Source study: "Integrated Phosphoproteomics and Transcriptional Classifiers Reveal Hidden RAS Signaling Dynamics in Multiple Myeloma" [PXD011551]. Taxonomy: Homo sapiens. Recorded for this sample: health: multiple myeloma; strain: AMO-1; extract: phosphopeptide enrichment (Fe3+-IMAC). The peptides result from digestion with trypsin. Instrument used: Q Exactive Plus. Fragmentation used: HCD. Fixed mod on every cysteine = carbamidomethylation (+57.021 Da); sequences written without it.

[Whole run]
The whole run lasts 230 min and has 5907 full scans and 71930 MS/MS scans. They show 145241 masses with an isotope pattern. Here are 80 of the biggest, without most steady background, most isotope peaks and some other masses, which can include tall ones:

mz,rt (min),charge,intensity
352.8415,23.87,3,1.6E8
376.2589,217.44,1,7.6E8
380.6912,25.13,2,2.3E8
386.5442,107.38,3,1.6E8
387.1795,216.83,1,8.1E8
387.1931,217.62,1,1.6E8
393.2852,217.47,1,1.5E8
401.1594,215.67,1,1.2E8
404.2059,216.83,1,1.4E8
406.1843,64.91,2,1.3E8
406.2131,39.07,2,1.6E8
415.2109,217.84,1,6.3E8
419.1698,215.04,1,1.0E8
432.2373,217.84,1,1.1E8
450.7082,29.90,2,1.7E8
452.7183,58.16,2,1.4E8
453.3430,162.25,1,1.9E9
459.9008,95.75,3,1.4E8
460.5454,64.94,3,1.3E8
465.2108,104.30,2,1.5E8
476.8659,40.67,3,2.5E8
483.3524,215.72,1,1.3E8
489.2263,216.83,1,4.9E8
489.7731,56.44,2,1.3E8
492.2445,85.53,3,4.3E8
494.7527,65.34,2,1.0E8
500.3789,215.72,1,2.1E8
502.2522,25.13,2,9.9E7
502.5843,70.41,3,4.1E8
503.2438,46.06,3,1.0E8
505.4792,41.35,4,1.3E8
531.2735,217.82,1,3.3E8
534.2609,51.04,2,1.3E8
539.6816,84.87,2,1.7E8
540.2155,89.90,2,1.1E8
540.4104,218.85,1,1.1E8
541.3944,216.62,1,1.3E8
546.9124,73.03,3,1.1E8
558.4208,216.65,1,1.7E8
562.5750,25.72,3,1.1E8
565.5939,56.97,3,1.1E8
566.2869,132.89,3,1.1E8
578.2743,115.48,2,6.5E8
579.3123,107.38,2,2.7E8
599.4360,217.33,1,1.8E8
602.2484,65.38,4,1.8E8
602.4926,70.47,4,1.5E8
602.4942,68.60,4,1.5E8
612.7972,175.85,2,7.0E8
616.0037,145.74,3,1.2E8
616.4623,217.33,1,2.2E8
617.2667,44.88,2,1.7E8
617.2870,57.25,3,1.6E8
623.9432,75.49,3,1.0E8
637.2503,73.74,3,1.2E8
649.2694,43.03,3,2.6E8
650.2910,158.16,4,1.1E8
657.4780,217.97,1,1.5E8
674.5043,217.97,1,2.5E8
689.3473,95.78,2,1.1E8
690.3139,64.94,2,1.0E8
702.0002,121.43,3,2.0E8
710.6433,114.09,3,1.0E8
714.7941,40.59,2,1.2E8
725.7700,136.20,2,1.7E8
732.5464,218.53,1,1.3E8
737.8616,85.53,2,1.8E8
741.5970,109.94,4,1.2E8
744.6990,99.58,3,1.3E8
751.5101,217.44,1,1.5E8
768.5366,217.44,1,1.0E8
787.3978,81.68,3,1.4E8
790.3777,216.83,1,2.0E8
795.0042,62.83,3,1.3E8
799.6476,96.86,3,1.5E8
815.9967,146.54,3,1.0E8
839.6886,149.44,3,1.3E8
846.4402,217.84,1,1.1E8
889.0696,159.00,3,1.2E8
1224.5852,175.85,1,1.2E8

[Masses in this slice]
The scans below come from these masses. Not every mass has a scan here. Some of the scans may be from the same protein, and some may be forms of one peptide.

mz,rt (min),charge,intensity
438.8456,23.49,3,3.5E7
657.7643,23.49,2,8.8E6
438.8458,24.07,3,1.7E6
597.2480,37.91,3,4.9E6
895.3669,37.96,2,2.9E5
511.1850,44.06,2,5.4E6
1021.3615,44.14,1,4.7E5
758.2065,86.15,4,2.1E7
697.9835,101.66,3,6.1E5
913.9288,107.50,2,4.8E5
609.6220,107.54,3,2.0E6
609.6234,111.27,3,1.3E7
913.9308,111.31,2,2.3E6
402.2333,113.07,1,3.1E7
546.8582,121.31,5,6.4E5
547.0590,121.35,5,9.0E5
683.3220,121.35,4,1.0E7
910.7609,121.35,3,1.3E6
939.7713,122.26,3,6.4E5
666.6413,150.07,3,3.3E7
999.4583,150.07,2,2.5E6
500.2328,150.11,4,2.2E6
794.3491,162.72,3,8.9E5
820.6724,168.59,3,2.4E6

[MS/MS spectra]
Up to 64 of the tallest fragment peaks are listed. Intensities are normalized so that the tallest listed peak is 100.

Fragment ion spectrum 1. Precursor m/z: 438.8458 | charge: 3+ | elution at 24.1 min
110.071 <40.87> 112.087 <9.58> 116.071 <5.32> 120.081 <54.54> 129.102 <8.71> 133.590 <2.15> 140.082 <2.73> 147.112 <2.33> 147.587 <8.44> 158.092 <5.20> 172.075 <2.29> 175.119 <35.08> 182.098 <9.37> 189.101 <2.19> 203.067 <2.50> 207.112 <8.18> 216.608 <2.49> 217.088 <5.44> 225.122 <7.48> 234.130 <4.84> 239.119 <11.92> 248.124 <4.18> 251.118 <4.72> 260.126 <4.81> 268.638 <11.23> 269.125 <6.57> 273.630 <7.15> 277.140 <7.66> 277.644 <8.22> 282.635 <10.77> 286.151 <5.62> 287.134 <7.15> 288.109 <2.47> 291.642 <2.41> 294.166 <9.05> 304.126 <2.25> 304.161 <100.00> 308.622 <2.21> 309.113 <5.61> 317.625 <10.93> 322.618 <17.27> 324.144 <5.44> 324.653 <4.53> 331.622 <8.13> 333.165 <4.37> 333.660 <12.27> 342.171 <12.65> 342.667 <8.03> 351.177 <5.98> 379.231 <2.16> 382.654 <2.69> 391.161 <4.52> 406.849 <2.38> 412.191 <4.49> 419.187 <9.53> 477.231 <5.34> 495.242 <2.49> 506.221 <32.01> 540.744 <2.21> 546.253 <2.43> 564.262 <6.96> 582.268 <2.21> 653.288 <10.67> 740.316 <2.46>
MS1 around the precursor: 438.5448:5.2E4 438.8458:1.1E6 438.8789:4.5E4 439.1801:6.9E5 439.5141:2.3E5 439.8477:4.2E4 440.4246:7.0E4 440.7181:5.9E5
Peak assignments:
  175.119 y1
  304.161 y2
  419.187 y3
  506.221 y4
  653.288 y5
  740.316 y6
  294.166 b2
  147.587 b2^2+
  288.109 b4^2+
  331.622 b5^2+
  158.092 y1-NH3
  286.151 y2-H2O
  287.134 y2-NH3
  277.140 b2-NH3
  182.098 b3-H3PO4^2+
  477.231 b4-H3PO4
  239.119 b4-H3PO4^2+
  564.262 b5-H3PO4
  282.635 b5-H3PO4^2+
  322.618 b5-H2O^2+
  203.067 int SD
  110.071 imm(H)
  112.087 imm(R-NH3)
  120.081 imm(F)
Match: HRS[Phospho]NSFSDER
Posterior probability: 80%
Also possible: HRSNS[Phospho]FSDER 15%

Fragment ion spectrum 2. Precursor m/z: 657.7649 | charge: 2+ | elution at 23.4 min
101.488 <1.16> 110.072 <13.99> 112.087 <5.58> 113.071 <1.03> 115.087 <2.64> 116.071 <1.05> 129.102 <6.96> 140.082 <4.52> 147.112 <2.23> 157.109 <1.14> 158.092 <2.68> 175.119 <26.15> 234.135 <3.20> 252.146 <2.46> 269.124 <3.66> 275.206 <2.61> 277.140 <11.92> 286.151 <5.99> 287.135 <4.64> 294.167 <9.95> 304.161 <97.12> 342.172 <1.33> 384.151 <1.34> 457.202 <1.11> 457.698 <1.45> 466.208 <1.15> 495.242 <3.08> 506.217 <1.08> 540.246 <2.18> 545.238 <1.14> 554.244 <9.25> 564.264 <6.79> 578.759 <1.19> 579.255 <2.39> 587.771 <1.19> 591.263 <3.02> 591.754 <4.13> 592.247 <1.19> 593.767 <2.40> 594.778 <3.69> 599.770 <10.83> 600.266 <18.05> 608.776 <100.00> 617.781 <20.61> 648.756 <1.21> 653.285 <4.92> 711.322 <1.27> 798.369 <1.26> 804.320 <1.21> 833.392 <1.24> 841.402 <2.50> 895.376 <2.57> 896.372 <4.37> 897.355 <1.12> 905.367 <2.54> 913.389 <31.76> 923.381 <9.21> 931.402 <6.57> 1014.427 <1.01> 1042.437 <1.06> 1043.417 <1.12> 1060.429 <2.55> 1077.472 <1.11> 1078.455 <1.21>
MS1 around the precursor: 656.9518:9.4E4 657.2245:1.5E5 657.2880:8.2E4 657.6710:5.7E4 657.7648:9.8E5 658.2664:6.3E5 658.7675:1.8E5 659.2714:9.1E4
Peak assignments:
  175.119 y1
  304.161 y2
  506.217 y4
  653.285 y5
  294.167 b2
  495.242 b4
  157.109 y1-H2O
  158.092 y1-NH3
  286.151 y2-H2O
  287.135 y2-NH3
  923.381 y8-H3PO4
  540.246 y9-H3PO4^2+
  277.140 b2-NH3
  564.264 b5-H3PO4
  798.369 b7-H3PO4
  913.389 b8-H3PO4
  457.202 b8-H3PO4^2+
  1042.437 b9-H3PO4
  608.776 prec-H3PO4^2+
  648.756 prec-H2O^2+
  110.072 imm(H)
  112.087 imm(R-NH3)
Match: HRSNS[Phospho]FSDER
Posterior probability: 95%

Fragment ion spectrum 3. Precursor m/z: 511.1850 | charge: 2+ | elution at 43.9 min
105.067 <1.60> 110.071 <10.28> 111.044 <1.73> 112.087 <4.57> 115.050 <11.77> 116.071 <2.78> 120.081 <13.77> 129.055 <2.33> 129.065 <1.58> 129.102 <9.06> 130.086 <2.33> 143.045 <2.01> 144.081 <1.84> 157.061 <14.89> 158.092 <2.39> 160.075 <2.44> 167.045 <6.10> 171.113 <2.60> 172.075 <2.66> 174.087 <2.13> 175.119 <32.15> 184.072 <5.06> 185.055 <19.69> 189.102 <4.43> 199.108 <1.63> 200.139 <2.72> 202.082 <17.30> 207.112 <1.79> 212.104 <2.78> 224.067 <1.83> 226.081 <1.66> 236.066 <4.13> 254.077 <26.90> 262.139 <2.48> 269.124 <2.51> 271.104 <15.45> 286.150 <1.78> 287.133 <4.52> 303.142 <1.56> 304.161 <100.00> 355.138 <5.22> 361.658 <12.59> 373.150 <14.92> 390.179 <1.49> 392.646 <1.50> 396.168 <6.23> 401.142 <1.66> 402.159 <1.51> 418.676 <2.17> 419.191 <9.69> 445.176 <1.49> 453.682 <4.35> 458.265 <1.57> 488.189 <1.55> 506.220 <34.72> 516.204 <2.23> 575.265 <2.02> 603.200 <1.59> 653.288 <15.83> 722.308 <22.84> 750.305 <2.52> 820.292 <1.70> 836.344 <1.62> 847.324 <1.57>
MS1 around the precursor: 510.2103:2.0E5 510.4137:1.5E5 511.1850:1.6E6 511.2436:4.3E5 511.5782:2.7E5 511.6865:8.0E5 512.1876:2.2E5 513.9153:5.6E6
Relative to scan 2, this peptide measures about 293.16 Da lighter. Recurring here: that scan's y1, y2, y4 and y5. Shifted by that mass: scan 2's b4 to 202.082 (b2 here).
Peak assignments:
  175.119 y1
  304.161 y2
  419.191 y3
  506.220 y4
  653.288 y5
  820.292 y6
  202.082 b2
  158.092 y1-NH3
  286.150 y2-H2O
  287.133 y2-NH3
  402.159 y3-NH3
  722.308 y6-H3PO4
  361.658 y6-H3PO4^2+
  418.676 y7-H3PO4^2+
  184.072 b2-H2O
  185.055 b2-NH3
  271.104 b3-H3PO4
  174.087 a2
  112.087 imm(R-NH3)
  120.081 imm(F)
Match: SNS[Phospho]FSDER
Posterior probability: 99%

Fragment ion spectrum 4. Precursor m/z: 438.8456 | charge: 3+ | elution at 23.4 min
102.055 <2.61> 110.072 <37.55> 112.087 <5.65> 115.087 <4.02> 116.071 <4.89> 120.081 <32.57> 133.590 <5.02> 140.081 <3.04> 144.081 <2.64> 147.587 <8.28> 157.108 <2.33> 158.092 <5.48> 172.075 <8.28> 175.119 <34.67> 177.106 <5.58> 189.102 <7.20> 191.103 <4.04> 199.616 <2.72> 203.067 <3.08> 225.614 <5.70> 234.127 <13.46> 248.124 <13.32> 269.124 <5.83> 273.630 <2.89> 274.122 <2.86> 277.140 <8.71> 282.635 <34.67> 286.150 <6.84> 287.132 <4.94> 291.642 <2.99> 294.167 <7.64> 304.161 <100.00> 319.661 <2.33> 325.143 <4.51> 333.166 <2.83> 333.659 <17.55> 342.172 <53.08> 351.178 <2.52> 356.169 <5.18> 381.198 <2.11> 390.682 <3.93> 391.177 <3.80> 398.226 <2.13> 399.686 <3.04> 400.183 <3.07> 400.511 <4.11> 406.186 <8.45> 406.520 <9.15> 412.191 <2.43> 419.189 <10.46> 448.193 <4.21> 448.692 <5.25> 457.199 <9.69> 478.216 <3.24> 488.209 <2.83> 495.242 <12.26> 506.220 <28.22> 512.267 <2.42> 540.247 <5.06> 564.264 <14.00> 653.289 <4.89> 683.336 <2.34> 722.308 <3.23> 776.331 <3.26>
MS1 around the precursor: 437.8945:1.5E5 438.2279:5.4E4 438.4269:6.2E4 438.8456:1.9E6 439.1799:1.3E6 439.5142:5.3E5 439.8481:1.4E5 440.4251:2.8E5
Same neutral mass as scan 2, in a different charge state and at about the same time. The peaks in common include that scan's b2, b4, y1, y2, y4 and y5.
Peak assignments:
  175.119 y1
  304.161 y2
  419.189 y3
  506.220 y4
  653.289 y5
  294.167 b2
  147.587 b2^2+
  381.198 b3
  191.103 b3^2+
  495.242 b4
  248.124 b4^2+
  157.108 y1-H2O
  158.092 y1-NH3
  286.150 y2-H2O
  287.132 y2-NH3
  488.209 y4-H2O
  722.308 y6-H3PO4
  540.247 y9-H3PO4^2+
  277.140 b2-NH3
  478.216 b4-NH3
  564.264 b5-H3PO4
  282.635 b5-H3PO4^2+
  356.169 b6-H3PO4^2+
  399.686 b7-H3PO4^2+
  457.199 b8-H3PO4^2+
  406.186 prec-H3PO4^3+
  203.067 int SD
  102.055 imm(E)
  110.072 imm(H)
  112.087 imm(R-NH3)
  120.081 imm(F)
  406.520 prec-H3PO4^3+ iso1
Match: HRSNS[Phospho]FSDER
Posterior probability: 99%

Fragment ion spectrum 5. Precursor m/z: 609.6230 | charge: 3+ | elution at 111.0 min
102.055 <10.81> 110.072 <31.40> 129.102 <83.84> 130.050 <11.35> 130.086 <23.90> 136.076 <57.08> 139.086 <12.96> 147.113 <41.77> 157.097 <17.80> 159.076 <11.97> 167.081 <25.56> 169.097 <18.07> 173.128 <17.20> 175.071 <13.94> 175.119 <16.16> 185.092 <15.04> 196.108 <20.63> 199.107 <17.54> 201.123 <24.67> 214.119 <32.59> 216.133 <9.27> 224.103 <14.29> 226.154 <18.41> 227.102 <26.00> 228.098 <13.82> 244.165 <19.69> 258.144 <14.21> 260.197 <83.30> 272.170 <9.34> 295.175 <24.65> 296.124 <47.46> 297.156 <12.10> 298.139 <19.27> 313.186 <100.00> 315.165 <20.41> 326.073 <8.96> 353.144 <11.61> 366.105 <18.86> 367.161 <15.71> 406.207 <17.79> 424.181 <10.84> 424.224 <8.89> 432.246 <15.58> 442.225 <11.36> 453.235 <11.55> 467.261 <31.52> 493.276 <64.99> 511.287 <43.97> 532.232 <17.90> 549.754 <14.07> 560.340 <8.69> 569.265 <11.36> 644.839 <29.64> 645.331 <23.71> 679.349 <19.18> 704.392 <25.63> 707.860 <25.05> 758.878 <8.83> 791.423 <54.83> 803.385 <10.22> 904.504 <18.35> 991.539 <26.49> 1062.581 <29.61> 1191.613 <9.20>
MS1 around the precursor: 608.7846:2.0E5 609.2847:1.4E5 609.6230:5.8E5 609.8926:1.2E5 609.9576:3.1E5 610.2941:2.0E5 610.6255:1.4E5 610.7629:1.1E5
Peak assignments:
  147.113 y1
  260.197 y2
  432.246 y4
  560.340 y5
  704.392 y7
  791.423 y8
  904.504 y9
  991.539 y10
  1062.581 y11
  1191.613 y12
  644.839 y13^2+
  214.119 b3
  315.165 b4
  129.102 y1-H2O
  130.086 y1-NH3
  679.349 y14-H3PO4^2+
  707.860 y15-H3PO4^2+
  196.108 b3-H2O
  297.156 b4-H2O
  258.144 int GVT
  298.139 int PEA
  326.073 int TGS[Phospho]
  102.055 imm(E)
Match: GGVTGS[Phospho]PEASISGSKGDLK
Posterior probability: 99%

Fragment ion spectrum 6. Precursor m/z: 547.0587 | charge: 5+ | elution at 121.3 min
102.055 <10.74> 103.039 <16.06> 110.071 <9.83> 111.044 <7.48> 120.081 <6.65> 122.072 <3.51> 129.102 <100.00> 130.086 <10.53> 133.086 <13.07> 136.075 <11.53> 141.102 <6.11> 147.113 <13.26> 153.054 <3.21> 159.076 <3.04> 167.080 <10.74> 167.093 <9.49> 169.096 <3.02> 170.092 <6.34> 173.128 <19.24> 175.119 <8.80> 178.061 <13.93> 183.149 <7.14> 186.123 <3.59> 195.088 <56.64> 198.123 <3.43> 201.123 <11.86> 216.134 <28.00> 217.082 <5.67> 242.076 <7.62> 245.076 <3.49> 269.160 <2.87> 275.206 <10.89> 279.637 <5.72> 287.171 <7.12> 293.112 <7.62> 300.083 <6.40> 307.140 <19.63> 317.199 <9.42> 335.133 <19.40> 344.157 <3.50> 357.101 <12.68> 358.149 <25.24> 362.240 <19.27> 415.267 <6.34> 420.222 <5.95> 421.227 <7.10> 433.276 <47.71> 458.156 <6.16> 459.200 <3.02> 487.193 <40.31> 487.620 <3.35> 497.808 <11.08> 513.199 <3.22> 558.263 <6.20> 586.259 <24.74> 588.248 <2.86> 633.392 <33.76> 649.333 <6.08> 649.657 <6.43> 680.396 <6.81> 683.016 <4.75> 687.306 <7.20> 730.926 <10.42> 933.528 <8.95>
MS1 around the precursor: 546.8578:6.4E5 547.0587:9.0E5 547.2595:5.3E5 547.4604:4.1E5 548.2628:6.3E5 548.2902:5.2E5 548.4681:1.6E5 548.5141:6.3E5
Peak assignments:
  147.113 y1
  275.206 y2
  362.240 y3
  433.276 y4
  633.392 y6
  317.199 y6^2+
  933.528 y10
  680.396 y14^2+
  730.926 y15^2+
  487.620 y15^3+
  195.088 b2
  358.149 b3
  487.193 b4
  586.259 b5
  687.306 b6
  344.157 b6^2+
  129.102 y1-H2O
  130.086 y1-NH3
  415.267 y4-H2O
  167.093 a2
  459.200 a4
  558.263 a5
  159.076 int TG
  173.128 int VT-CO
  186.123 int GK
  198.123 int SK-H2O
  201.123 int VT
  216.134 int SK
  217.082 int DE-CO
  245.076 int DE
  269.160 int TGK-H2O
  287.171 int TGK
  293.112 int YE
  102.055 imm(E)
  110.071 imm(H)
  136.075 imm(Y)
Match: GHYEVTGS[Phospho]DDETGKLQGSGVSLASKK isolated at M+1
Posterior probability: 95%

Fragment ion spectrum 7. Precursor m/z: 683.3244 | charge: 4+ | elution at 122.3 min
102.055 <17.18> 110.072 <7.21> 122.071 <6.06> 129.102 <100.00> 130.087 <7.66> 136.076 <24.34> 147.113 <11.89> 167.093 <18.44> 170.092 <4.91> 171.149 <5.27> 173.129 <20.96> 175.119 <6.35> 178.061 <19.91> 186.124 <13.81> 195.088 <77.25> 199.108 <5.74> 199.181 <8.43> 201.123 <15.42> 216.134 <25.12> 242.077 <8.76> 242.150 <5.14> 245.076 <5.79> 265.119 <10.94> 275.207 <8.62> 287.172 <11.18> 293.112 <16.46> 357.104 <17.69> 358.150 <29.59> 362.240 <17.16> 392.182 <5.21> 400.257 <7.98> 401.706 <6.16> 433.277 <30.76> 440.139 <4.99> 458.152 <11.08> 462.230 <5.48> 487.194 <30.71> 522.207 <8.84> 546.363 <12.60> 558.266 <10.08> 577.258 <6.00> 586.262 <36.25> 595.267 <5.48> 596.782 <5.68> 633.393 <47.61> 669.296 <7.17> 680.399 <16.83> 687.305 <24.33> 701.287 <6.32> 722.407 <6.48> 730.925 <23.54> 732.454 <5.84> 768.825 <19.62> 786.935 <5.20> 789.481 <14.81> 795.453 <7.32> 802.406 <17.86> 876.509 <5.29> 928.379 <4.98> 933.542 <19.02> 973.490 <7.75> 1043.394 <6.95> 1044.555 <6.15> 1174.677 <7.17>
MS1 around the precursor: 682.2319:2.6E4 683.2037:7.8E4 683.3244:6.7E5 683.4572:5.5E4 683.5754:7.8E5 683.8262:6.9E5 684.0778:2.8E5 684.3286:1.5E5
Peak assignments:
  147.113 y1
  275.207 y2
  362.240 y3
  433.277 y4
  546.363 y5
  633.393 y6
  732.454 y7
  789.481 y8
  876.509 y9
  933.542 y10
  1174.677 y12
  680.399 y14^2+
  730.925 y15^2+
  795.453 y16^2+
  195.088 b2
  358.150 b3
  487.194 b4
  586.262 b5
  687.305 b6
  129.102 y1-H2O
  130.087 y1-NH3
  1044.555 y11-NH3
  722.407 y15-NH3^2+
  786.935 y16-NH3^2+
  973.490 y20-H3PO4^2+
  669.296 b6-H2O
  928.379 b9-H3PO4
  1043.394 b10-H3PO4
  522.207 b10-H3PO4^2+
  167.093 a2
  558.266 a5
  173.129 int VT-CO
  186.124 int GK
  201.123 int VT
  216.134 int SK
  242.150 int LQ
  245.076 int DE
  265.119 int YE-CO
  287.172 int TGK
  293.112 int YE
  392.182 int YEV
  400.257 int TGKL
  102.055 imm(E)
  110.072 imm(H)
  136.076 imm(Y)
Match: GHYEVTGS[Phospho]DDETGKLQGSGVSLASKK
Posterior probability: 98%

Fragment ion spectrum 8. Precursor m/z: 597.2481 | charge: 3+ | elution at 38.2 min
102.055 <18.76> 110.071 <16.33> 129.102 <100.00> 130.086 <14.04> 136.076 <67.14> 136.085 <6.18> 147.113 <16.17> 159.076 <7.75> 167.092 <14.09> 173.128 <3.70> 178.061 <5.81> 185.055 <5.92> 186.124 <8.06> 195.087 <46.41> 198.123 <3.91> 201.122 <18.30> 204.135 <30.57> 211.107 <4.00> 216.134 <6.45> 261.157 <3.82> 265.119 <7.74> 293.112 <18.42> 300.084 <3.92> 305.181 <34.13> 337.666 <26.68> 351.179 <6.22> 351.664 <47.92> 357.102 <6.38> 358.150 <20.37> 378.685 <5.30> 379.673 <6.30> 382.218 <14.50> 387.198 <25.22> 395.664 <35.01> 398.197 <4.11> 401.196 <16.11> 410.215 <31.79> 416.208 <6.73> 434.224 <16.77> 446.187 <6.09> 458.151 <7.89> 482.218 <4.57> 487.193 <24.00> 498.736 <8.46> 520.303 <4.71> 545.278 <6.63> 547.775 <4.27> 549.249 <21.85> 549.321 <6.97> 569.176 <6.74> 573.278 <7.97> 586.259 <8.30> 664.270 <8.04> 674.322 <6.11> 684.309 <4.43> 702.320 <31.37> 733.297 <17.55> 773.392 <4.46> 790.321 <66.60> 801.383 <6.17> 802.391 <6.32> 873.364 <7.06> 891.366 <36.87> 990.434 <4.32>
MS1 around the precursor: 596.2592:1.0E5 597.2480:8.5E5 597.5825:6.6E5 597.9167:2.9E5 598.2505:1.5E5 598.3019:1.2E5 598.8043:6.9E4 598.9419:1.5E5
Peak assignments:
  147.113 y1
  204.135 y2
  305.181 y3
  434.224 y4
  549.249 y5
  664.270 y6
  216.134 b2
  410.215 b4
  573.278 b5
  702.320 b6
  351.664 b6^2+
  801.383 b7
  401.196 b7^2+
  129.102 y1-H2O
  130.086 y1-NH3
  186.124 y2-H2O
  416.208 y4-H2O
  733.297 y7-H3PO4
  790.321 y8-H3PO4
  395.664 y8-H3PO4^2+
  891.366 y9-H3PO4
  446.187 y9-H3PO4^2+
  990.434 y10-H3PO4
  198.123 b2-H2O
  684.309 b6-H2O
  382.218 a4
  674.322 a6
  773.392 a7
  159.076 int TG
  167.092 int GH-CO
  173.128 int VT-CO
  195.087 int GH
  201.122 int VT
  265.119 int YE-CO
  293.112 int YE
  358.150 int GHY
  487.193 int GHYE
  102.055 imm(E)
  110.071 imm(H)
  136.076 imm(Y)
  802.391 b7 iso1
Match: SKGHYEVTGS[Phospho]DDETGK
Posterior probability: 98%

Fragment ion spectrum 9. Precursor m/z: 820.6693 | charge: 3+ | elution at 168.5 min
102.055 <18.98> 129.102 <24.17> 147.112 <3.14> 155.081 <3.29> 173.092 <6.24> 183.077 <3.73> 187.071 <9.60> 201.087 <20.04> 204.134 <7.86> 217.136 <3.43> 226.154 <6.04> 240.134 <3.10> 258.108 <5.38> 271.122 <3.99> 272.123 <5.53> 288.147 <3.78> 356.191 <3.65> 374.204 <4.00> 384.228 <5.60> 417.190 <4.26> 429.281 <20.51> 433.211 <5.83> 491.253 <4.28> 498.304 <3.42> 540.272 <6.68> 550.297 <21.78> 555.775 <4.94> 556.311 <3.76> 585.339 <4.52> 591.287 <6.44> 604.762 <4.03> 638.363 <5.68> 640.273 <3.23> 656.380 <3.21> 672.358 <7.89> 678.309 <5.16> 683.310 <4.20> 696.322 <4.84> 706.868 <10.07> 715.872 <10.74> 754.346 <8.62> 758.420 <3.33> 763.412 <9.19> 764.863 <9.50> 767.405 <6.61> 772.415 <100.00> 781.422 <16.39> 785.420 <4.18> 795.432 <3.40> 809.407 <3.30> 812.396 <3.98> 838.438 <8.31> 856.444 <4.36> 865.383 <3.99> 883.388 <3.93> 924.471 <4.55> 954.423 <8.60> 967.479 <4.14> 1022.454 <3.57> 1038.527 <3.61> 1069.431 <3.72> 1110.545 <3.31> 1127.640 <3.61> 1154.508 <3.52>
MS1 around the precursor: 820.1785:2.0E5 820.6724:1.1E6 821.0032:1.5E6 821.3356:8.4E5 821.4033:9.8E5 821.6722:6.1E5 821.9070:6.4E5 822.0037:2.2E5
Peak assignments:
  147.112 y1
  204.134 y2
  429.281 y4
  683.310 y6
  754.346 y7
  883.388 y8
  954.423 y9
  1154.508 y11
  374.204 b4
  129.102 y1-H2O
  498.304 y5-H3PO4
  585.339 y6-H3PO4
  785.420 y8-H3PO4
  865.383 y8-H2O
  856.444 y9-H3PO4
  356.191 b4-H2O
  556.311 b6-H3PO4
  1022.454 b10-H3PO4
  604.762 b12-H3PO4^2+
  640.273 b13-H3PO4^2+
  258.108 int GEA
  272.123 int AEA
  102.055 imm(E)
Match: SSKAS[Phospho]LGS[Phospho]LEGEAEAEASS[Phospho]PKGK
Posterior probability: 65%
Also possible: S[Phospho]SKASLGS[Phospho]LEGEAEAEASS[Phospho]PKGK 10%; SS[Phospho]KASLGS[Phospho]LEGEAEAEASS[Phospho]PKGK 10%

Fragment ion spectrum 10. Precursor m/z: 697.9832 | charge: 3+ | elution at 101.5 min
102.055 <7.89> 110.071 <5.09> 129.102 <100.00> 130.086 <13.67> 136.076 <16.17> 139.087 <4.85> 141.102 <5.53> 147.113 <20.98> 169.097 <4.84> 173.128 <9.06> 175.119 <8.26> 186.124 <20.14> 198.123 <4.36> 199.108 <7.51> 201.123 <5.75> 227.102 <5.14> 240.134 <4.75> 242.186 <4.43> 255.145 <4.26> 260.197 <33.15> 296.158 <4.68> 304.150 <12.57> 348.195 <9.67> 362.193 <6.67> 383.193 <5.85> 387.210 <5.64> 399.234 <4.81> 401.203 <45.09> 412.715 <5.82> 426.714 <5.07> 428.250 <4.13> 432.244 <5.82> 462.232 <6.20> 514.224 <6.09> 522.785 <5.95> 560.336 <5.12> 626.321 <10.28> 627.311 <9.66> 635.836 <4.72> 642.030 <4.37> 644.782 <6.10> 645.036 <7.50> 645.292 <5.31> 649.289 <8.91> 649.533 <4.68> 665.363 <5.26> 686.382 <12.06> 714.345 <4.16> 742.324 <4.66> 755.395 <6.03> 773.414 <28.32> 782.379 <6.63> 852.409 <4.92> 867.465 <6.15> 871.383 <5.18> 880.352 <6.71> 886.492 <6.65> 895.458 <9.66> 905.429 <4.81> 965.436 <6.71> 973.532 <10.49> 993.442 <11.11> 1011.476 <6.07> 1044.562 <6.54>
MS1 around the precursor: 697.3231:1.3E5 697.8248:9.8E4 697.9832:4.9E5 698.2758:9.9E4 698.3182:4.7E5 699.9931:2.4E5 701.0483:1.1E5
Compared with scan 5, the neutral mass is about 265.08 Da heavier. Shared peaks include scan 5's y1, y2, y4 and y5.
Peak assignments:
  147.113 y1
  260.197 y2
  432.244 y4
  560.336 y5
  871.383 y8
  186.124 b2
  399.234 b5
  129.102 y1-H2O
  130.086 y1-NH3
  242.186 y2-H2O
  686.382 y7-H3PO4
  773.414 y8-H3PO4
  387.210 y8-H3PO4^2+
  886.492 y9-H3PO4
  973.532 y10-H3PO4
  1044.562 y11-H3PO4
  522.785 y11-H3PO4^2+
  635.836 y13-H3PO4^2+
  169.097 b2-NH3
  626.321 b8-H3PO4
  362.193 b9-H3PO4^2+
  426.714 b10-H3PO4^2+
  462.232 b11-H3PO4^2+
  401.203 int EASI
  102.055 imm(E)
Match: GKGGVTGS[Phospho]PEASISGS[Phospho]KGDLK
Posterior probability: 80%
Also possible: GKGGVTGS[Phospho]PEASIS[Phospho]GSKGDLK 10%; GKGGVT[Phospho]GSPEASISGS[Phospho]KGDLK 5%

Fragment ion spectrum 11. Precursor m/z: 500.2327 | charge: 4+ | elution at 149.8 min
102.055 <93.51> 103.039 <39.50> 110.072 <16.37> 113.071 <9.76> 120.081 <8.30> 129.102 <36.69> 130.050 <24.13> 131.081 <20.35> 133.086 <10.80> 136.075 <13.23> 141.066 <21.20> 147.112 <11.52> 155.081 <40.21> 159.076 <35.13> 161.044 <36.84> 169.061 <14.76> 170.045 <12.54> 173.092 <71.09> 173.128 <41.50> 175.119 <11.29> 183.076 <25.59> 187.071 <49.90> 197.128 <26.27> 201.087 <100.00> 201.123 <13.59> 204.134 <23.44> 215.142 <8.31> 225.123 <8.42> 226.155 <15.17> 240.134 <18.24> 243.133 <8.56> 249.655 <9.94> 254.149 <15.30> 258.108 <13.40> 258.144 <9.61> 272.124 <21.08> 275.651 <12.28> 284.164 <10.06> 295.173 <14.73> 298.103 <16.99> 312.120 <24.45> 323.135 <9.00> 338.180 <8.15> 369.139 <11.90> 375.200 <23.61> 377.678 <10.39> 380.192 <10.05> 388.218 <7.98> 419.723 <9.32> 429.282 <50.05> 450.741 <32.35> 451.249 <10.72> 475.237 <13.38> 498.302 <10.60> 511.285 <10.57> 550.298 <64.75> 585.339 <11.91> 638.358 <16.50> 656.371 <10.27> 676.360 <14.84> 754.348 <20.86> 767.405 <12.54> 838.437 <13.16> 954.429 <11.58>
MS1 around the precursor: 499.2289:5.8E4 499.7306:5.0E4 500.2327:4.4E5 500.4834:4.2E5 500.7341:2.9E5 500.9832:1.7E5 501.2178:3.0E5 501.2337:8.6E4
Peak assignments:
  147.112 y1
  204.134 y2
  429.282 y4
  215.142 y4^2+
  754.348 y7
  377.678 y7^2+
  954.429 y9
  159.076 b2
  129.102 y1-H2O
  498.302 y5-H3PO4
  249.655 y5-H3PO4^2+
  585.339 y6-H3PO4
  656.371 y7-H3PO4
  141.066 b2-H2O
  254.149 b3-H2O
  511.285 b6-H2O
  131.081 a2
  102.055 imm(E)
Match: ASLGSLEGEAEAEASS[Phospho]PKGK
Posterior probability: 90%

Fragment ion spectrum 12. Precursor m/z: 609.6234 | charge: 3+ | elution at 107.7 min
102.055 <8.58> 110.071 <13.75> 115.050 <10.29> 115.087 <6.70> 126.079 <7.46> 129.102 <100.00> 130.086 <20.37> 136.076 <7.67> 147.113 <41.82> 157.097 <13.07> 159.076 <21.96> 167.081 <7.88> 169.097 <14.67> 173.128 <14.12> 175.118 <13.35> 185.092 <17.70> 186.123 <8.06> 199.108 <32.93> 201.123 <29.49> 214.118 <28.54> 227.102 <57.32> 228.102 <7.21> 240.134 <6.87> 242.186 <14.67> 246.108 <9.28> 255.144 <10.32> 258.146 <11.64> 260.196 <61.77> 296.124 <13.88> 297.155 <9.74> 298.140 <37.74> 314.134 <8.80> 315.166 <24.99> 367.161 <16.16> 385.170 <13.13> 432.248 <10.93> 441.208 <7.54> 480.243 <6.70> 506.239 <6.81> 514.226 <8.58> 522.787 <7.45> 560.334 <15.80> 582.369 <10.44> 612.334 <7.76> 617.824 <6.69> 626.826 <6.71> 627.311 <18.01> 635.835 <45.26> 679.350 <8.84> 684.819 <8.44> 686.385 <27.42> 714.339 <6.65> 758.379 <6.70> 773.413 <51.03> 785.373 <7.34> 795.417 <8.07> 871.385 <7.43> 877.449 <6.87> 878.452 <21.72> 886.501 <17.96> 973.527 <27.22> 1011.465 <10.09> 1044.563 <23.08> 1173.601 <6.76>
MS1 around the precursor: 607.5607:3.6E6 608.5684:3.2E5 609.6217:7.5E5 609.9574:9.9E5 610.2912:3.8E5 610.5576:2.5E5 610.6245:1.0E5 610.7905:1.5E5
Same precursor as scan 5, but 3 min earlier. A modification may sit on another residue here, which would move the fragments between the two sites. The peaks in common include that scan's b3, b4, y1, y2, y4 and y5.
Peak assignments:
  147.113 y1
  260.196 y2
  432.248 y4
  560.334 y5
  871.385 y8
  684.819 y13^2+
  115.050 b2
  214.118 b3
  315.166 b4
  129.102 y1-H2O
  130.086 y1-NH3
  242.186 y2-H2O
  686.385 y7-H3PO4
  773.413 y8-H3PO4
  886.501 y9-H3PO4
  973.527 y10-H3PO4
  1044.563 y11-H3PO4
  522.787 y11-H3PO4^2+
  1173.601 y12-H3PO4
  635.835 y13-H3PO4^2+
  679.350 y14-H3PO4^2+
  758.379 y16-H3PO4^2+
  297.155 b4-H2O
  441.208 b6-H2O
  186.123 a3
  157.097 int GV
  159.076 int TG
  167.081 int SP-H2O
  173.128 int VT-CO
  185.092 int SP
  199.108 int PE-CO
  201.123 int VT
  227.102 int PE
  240.134 int GVT-H2O
  246.108 int TGS
  258.146 int GVT
  296.124 int SPE-H2O
  298.140 int PEA
  314.134 int SPE
  385.170 int SPEA
  102.055 imm(E)
Match: GGVTGSPEASISGS[Phospho]KGDLK
Posterior probability: 90%
Also possible: GGVTGSPEASIS[Phospho]GSKGDLK 10%

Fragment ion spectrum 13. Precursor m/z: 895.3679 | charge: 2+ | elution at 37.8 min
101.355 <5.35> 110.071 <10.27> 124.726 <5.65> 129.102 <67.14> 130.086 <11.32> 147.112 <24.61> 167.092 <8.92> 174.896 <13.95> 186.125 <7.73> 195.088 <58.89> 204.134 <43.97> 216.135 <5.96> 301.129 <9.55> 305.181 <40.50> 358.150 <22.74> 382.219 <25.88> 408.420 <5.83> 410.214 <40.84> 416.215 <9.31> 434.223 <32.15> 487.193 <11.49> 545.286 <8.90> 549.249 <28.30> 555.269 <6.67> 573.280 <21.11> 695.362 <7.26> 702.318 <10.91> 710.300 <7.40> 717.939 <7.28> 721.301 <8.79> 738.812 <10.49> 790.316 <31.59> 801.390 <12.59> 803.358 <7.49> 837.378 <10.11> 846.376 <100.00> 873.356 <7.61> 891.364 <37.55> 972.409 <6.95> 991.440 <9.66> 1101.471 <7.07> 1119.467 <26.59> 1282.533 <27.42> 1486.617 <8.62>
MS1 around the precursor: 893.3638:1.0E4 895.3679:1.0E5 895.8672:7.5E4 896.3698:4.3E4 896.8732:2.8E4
The same neutral mass as scan 8, in a different charge state and at about the same time. Shared peaks include that scan's b5, b6, b7, y1, y2, y3, y4 and y5.
Peak assignments:
  147.112 y1
  204.134 y2
  305.181 y3
  434.223 y4
  549.249 y5
  216.135 b2
  410.214 b4
  573.280 b5
  702.318 b6
  801.390 b7
  129.102 y1-H2O
  130.086 y1-NH3
  186.125 y2-H2O
  416.215 y4-H2O
  790.316 y8-H3PO4
  891.364 y9-H3PO4
  1119.467 y11-H3PO4
  1282.533 y12-H3PO4
  710.300 y13-H3PO4^2+
  738.812 y14-H3PO4^2+
  555.269 b5-H2O
  382.219 a4
  545.286 a5
  846.376 prec-H3PO4^2+
  167.092 int GH-CO
  195.088 int GH
  301.129 int HY
  358.150 int GHY
  487.193 int GHYE
  110.071 imm(H)
Match: SKGHYEVTGS[Phospho]DDETGK
Posterior probability: 90%
Also possible: SKGHYEVT[Phospho]GSDDETGK 10%

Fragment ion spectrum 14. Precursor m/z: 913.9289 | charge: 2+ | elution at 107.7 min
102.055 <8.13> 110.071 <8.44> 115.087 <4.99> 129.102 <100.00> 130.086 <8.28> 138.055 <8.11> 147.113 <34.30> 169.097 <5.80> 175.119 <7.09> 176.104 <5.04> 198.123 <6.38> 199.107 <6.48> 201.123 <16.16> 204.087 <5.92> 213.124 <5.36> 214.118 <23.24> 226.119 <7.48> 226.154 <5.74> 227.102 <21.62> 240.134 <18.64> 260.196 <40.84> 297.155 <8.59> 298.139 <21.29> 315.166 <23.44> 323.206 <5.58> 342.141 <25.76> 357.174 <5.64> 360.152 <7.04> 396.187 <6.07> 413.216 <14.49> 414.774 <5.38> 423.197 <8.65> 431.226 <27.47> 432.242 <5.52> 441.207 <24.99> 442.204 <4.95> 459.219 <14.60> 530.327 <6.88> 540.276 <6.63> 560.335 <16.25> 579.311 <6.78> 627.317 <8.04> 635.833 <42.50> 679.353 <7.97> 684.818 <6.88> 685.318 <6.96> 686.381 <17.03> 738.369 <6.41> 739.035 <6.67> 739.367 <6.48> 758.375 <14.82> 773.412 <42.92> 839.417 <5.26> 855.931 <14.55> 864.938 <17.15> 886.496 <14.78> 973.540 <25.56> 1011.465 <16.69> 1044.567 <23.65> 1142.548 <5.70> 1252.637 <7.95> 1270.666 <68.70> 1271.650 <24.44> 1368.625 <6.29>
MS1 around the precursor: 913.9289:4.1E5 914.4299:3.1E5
The same neutral mass as scan 5, in a different charge state, but 3 min earlier. A modification may sit on another residue here, which would move the fragments between the two sites. The peaks in common include scan 5's b3, b4, y1, y2, y4 and y5.
Peak assignments:
  147.113 y1
  260.196 y2
  432.242 y4
  560.335 y5
  1142.548 y11
  1368.625 y13
  684.818 y13^2+
  214.118 b3
  315.166 b4
  459.219 b6
  685.318 b8
  129.102 y1-H2O
  130.086 y1-NH3
  686.381 y7-H3PO4
  773.412 y8-H3PO4
  886.496 y9-H3PO4
  973.540 y10-H3PO4
  1044.567 y11-H3PO4
  1270.666 y13-H3PO4
  635.833 y13-H3PO4^2+
  679.353 y14-H3PO4^2+
  758.375 y16-H3PO4^2+
  297.155 b4-H2O
  441.207 b6-H2O
  431.226 a6
  864.938 prec-H3PO4^2+
  199.107 int PE-CO
  201.123 int VT
  227.102 int PE
  298.139 int PEA
  102.055 imm(E)
Match: GGVTGSPEASISGS[Phospho]KGDLK
Posterior probability: 90%
Also possible: GGVTGSPEASIS[Phospho]GSKGDLK 5%

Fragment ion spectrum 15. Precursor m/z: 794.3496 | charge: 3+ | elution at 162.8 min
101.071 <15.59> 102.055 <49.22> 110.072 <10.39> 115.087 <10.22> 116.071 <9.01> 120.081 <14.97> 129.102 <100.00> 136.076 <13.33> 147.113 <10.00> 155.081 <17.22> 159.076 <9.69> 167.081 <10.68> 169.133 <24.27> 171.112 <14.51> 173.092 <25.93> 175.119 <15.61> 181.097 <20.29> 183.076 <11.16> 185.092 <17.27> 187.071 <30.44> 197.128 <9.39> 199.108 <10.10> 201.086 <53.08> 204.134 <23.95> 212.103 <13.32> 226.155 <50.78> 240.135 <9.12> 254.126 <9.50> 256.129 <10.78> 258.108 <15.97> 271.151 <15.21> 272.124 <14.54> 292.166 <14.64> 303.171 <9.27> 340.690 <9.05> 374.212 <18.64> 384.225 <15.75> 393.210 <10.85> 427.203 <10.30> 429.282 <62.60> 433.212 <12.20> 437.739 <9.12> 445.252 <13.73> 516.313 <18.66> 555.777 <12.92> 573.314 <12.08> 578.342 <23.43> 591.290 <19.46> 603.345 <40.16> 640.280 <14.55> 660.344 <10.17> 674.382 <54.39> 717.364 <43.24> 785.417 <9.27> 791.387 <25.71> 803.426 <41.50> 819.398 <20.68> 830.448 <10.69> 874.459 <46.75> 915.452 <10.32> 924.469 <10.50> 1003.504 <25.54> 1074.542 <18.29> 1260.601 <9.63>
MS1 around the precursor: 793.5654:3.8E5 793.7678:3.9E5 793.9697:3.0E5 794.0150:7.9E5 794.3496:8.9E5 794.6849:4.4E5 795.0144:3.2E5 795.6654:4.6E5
Peak assignments:
  147.113 y1
  204.134 y2
  429.282 y4
  516.313 y5
  603.345 y6
  674.382 y7
  803.426 y8
  874.459 y9
  437.739 y9^2+
  1003.504 y10
  1074.542 y11
  1260.601 y13
  129.102 y1-H2O
  785.417 y8-H2O
  393.210 y8-H2O^2+
  640.280 b13-H3PO4^2+
  258.108 int GEA
  272.124 int AEA
  102.055 imm(E)
Match: SSKAS[Phospho]LGS[Phospho]LEGEAEAEASSPKGK isolated at M+1
Posterior probability: 25%
Also possible: SS[Phospho]KAS[Phospho]LGSLEGEAEAEASSPKGK isolated at M+1 25%; S[Phospho]SKAS[Phospho]LGSLEGEAEAEASSPKGK isolated at M+1 20%; S[Phospho]S[Phospho]KASLGSLEGEAEAEASSPKGK isolated at M+1 10%

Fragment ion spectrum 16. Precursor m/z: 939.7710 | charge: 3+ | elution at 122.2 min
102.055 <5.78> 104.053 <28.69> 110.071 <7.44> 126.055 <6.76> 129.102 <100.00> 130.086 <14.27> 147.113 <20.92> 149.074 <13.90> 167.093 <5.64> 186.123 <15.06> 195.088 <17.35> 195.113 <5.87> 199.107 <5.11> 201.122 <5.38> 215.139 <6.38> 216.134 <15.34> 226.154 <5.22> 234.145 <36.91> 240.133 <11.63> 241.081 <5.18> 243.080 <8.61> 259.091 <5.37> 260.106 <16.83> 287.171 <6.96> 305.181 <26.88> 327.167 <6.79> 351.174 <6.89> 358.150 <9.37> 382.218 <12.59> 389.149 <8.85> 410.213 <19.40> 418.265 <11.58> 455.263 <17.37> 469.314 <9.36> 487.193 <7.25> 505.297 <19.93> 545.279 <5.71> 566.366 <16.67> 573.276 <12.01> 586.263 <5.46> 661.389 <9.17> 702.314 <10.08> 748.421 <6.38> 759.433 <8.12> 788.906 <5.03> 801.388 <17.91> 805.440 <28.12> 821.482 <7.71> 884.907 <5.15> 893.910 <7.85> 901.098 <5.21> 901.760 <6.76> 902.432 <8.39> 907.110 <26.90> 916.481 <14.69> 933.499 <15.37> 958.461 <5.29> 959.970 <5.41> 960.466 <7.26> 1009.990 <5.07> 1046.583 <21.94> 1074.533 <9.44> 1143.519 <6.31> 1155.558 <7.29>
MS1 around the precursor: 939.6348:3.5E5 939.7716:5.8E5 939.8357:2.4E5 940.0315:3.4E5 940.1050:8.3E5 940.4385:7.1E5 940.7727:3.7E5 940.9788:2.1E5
Against scan 8, this peptide measures about 1027.57 Da heavier. The peaks in common include that scan's b2, b4, b5, b6, b7 and y1.
Peak assignments:
  147.113 y1
  234.145 y2
  305.181 y3
  418.265 y4
  505.297 y5
  661.389 y7
  748.421 y8
  805.440 y9
  933.499 y10
  1046.583 y11
  788.906 y16^2+
  216.134 b2
  410.213 b4
  573.276 b5
  702.314 b6
  801.388 b7
  902.432 b8
  129.102 y1-H2O
  130.086 y1-NH3
  287.171 y3-H2O
  201.122 y4-NH3^2+
  959.970 y20-H3PO4^2+
  1155.558 y23-H3PO4^2+
  199.107 b2-NH3
  893.910 b17-H3PO4^2+
  382.218 a4
  545.279 a5
  907.110 prec-H3PO4^3+
  167.093 int GH-CO
  186.123 int KG
  195.088 int GH
  358.150 int GHY
  487.193 int GHYE
  102.055 imm(E)
  110.071 imm(H)
  960.466 y20-H3PO4^2+ iso1
Match: SKGHYEVTGS[Phospho]DDETGKLQGSGVSLASK
Posterior probability: 75%
Also possible: SKGHYEVTGSDDET[Phospho]GKLQGSGVSLASK 15%; SKGHYEVT[Phospho]GSDDETGKLQGSGVSLASK 10%

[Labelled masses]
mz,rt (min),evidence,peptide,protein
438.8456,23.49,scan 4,HRSNS[Phospho]FSDER,AHNAK
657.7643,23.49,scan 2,HRSNS[Phospho]FSDER,AHNAK
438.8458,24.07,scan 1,HRS[Phospho]NSFSDER (site uncertain),AHNAK
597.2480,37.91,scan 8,SKGHYEVTGS[Phospho]DDETGK,AHNAK
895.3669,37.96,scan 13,SKGHYEVTGS[Phospho]DDETGK (site uncertain),AHNAK
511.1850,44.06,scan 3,SNS[Phospho]FSDER,AHNAK
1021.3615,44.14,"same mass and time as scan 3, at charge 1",SNS[Phospho]FSDER,AHNAK
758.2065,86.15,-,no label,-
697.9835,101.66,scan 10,GKGGVTGS[Phospho]PEASISGS[Phospho]KGDLK (site uncertain),AHNAK
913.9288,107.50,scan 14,GGVTGSPEASISGS[Phospho]KGDLK (site uncertain),AHNAK
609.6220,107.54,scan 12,GGVTGSPEASISGS[Phospho]KGDLK (site uncertain),AHNAK
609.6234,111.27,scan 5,GGVTGS[Phospho]PEASISGSKGDLK,AHNAK
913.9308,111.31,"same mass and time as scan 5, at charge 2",GGVTGS[Phospho]PEASISGSKGDLK,AHNAK
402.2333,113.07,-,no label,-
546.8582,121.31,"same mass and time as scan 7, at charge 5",GHYEVTGS[Phospho]DDETGKLQGSGVSLASKK,AHNAK
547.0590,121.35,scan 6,GHYEVTGS[Phospho]DDETGKLQGSGVSLASKK isolated at M+1,AHNAK
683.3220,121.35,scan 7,GHYEVTGS[Phospho]DDETGKLQGSGVSLASKK,AHNAK
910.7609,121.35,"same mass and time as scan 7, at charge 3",GHYEVTGS[Phospho]DDETGKLQGSGVSLASKK,AHNAK
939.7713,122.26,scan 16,SKGHYEVTGS[Phospho]DDETGKLQGSGVSLASK (site uncertain),AHNAK
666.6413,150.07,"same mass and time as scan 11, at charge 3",ASLGSLEGEAEAEASS[Phospho]PKGK,AHNAK
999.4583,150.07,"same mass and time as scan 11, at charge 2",ASLGSLEGEAEAEASS[Phospho]PKGK,AHNAK
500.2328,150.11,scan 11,ASLGSLEGEAEAEASS[Phospho]PKGK,AHNAK
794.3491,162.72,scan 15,SSKAS[Phospho]LGS[Phospho]LEGEAEAEASSPKGK isolated at M+1 (site uncertain),AHNAK
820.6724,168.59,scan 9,SSKAS[Phospho]LGS[Phospho]LEGEAEAEASS[Phospho]PKGK (uncertain),"AHNAK, if the peptide is right"

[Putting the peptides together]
- Scans 1, 2, 3, 4, 5, 6, 7, 8, 10, 11, 12, 13, 14, 15 and 16: 9 peptides of Neuroblast differentiation-associated protein AHNAK (AHNAK, Q09666). These scans cover residues 5724-5767, 5778-5787 and 5832-5859 of its 5890 residues. Scan 9 may belong here too.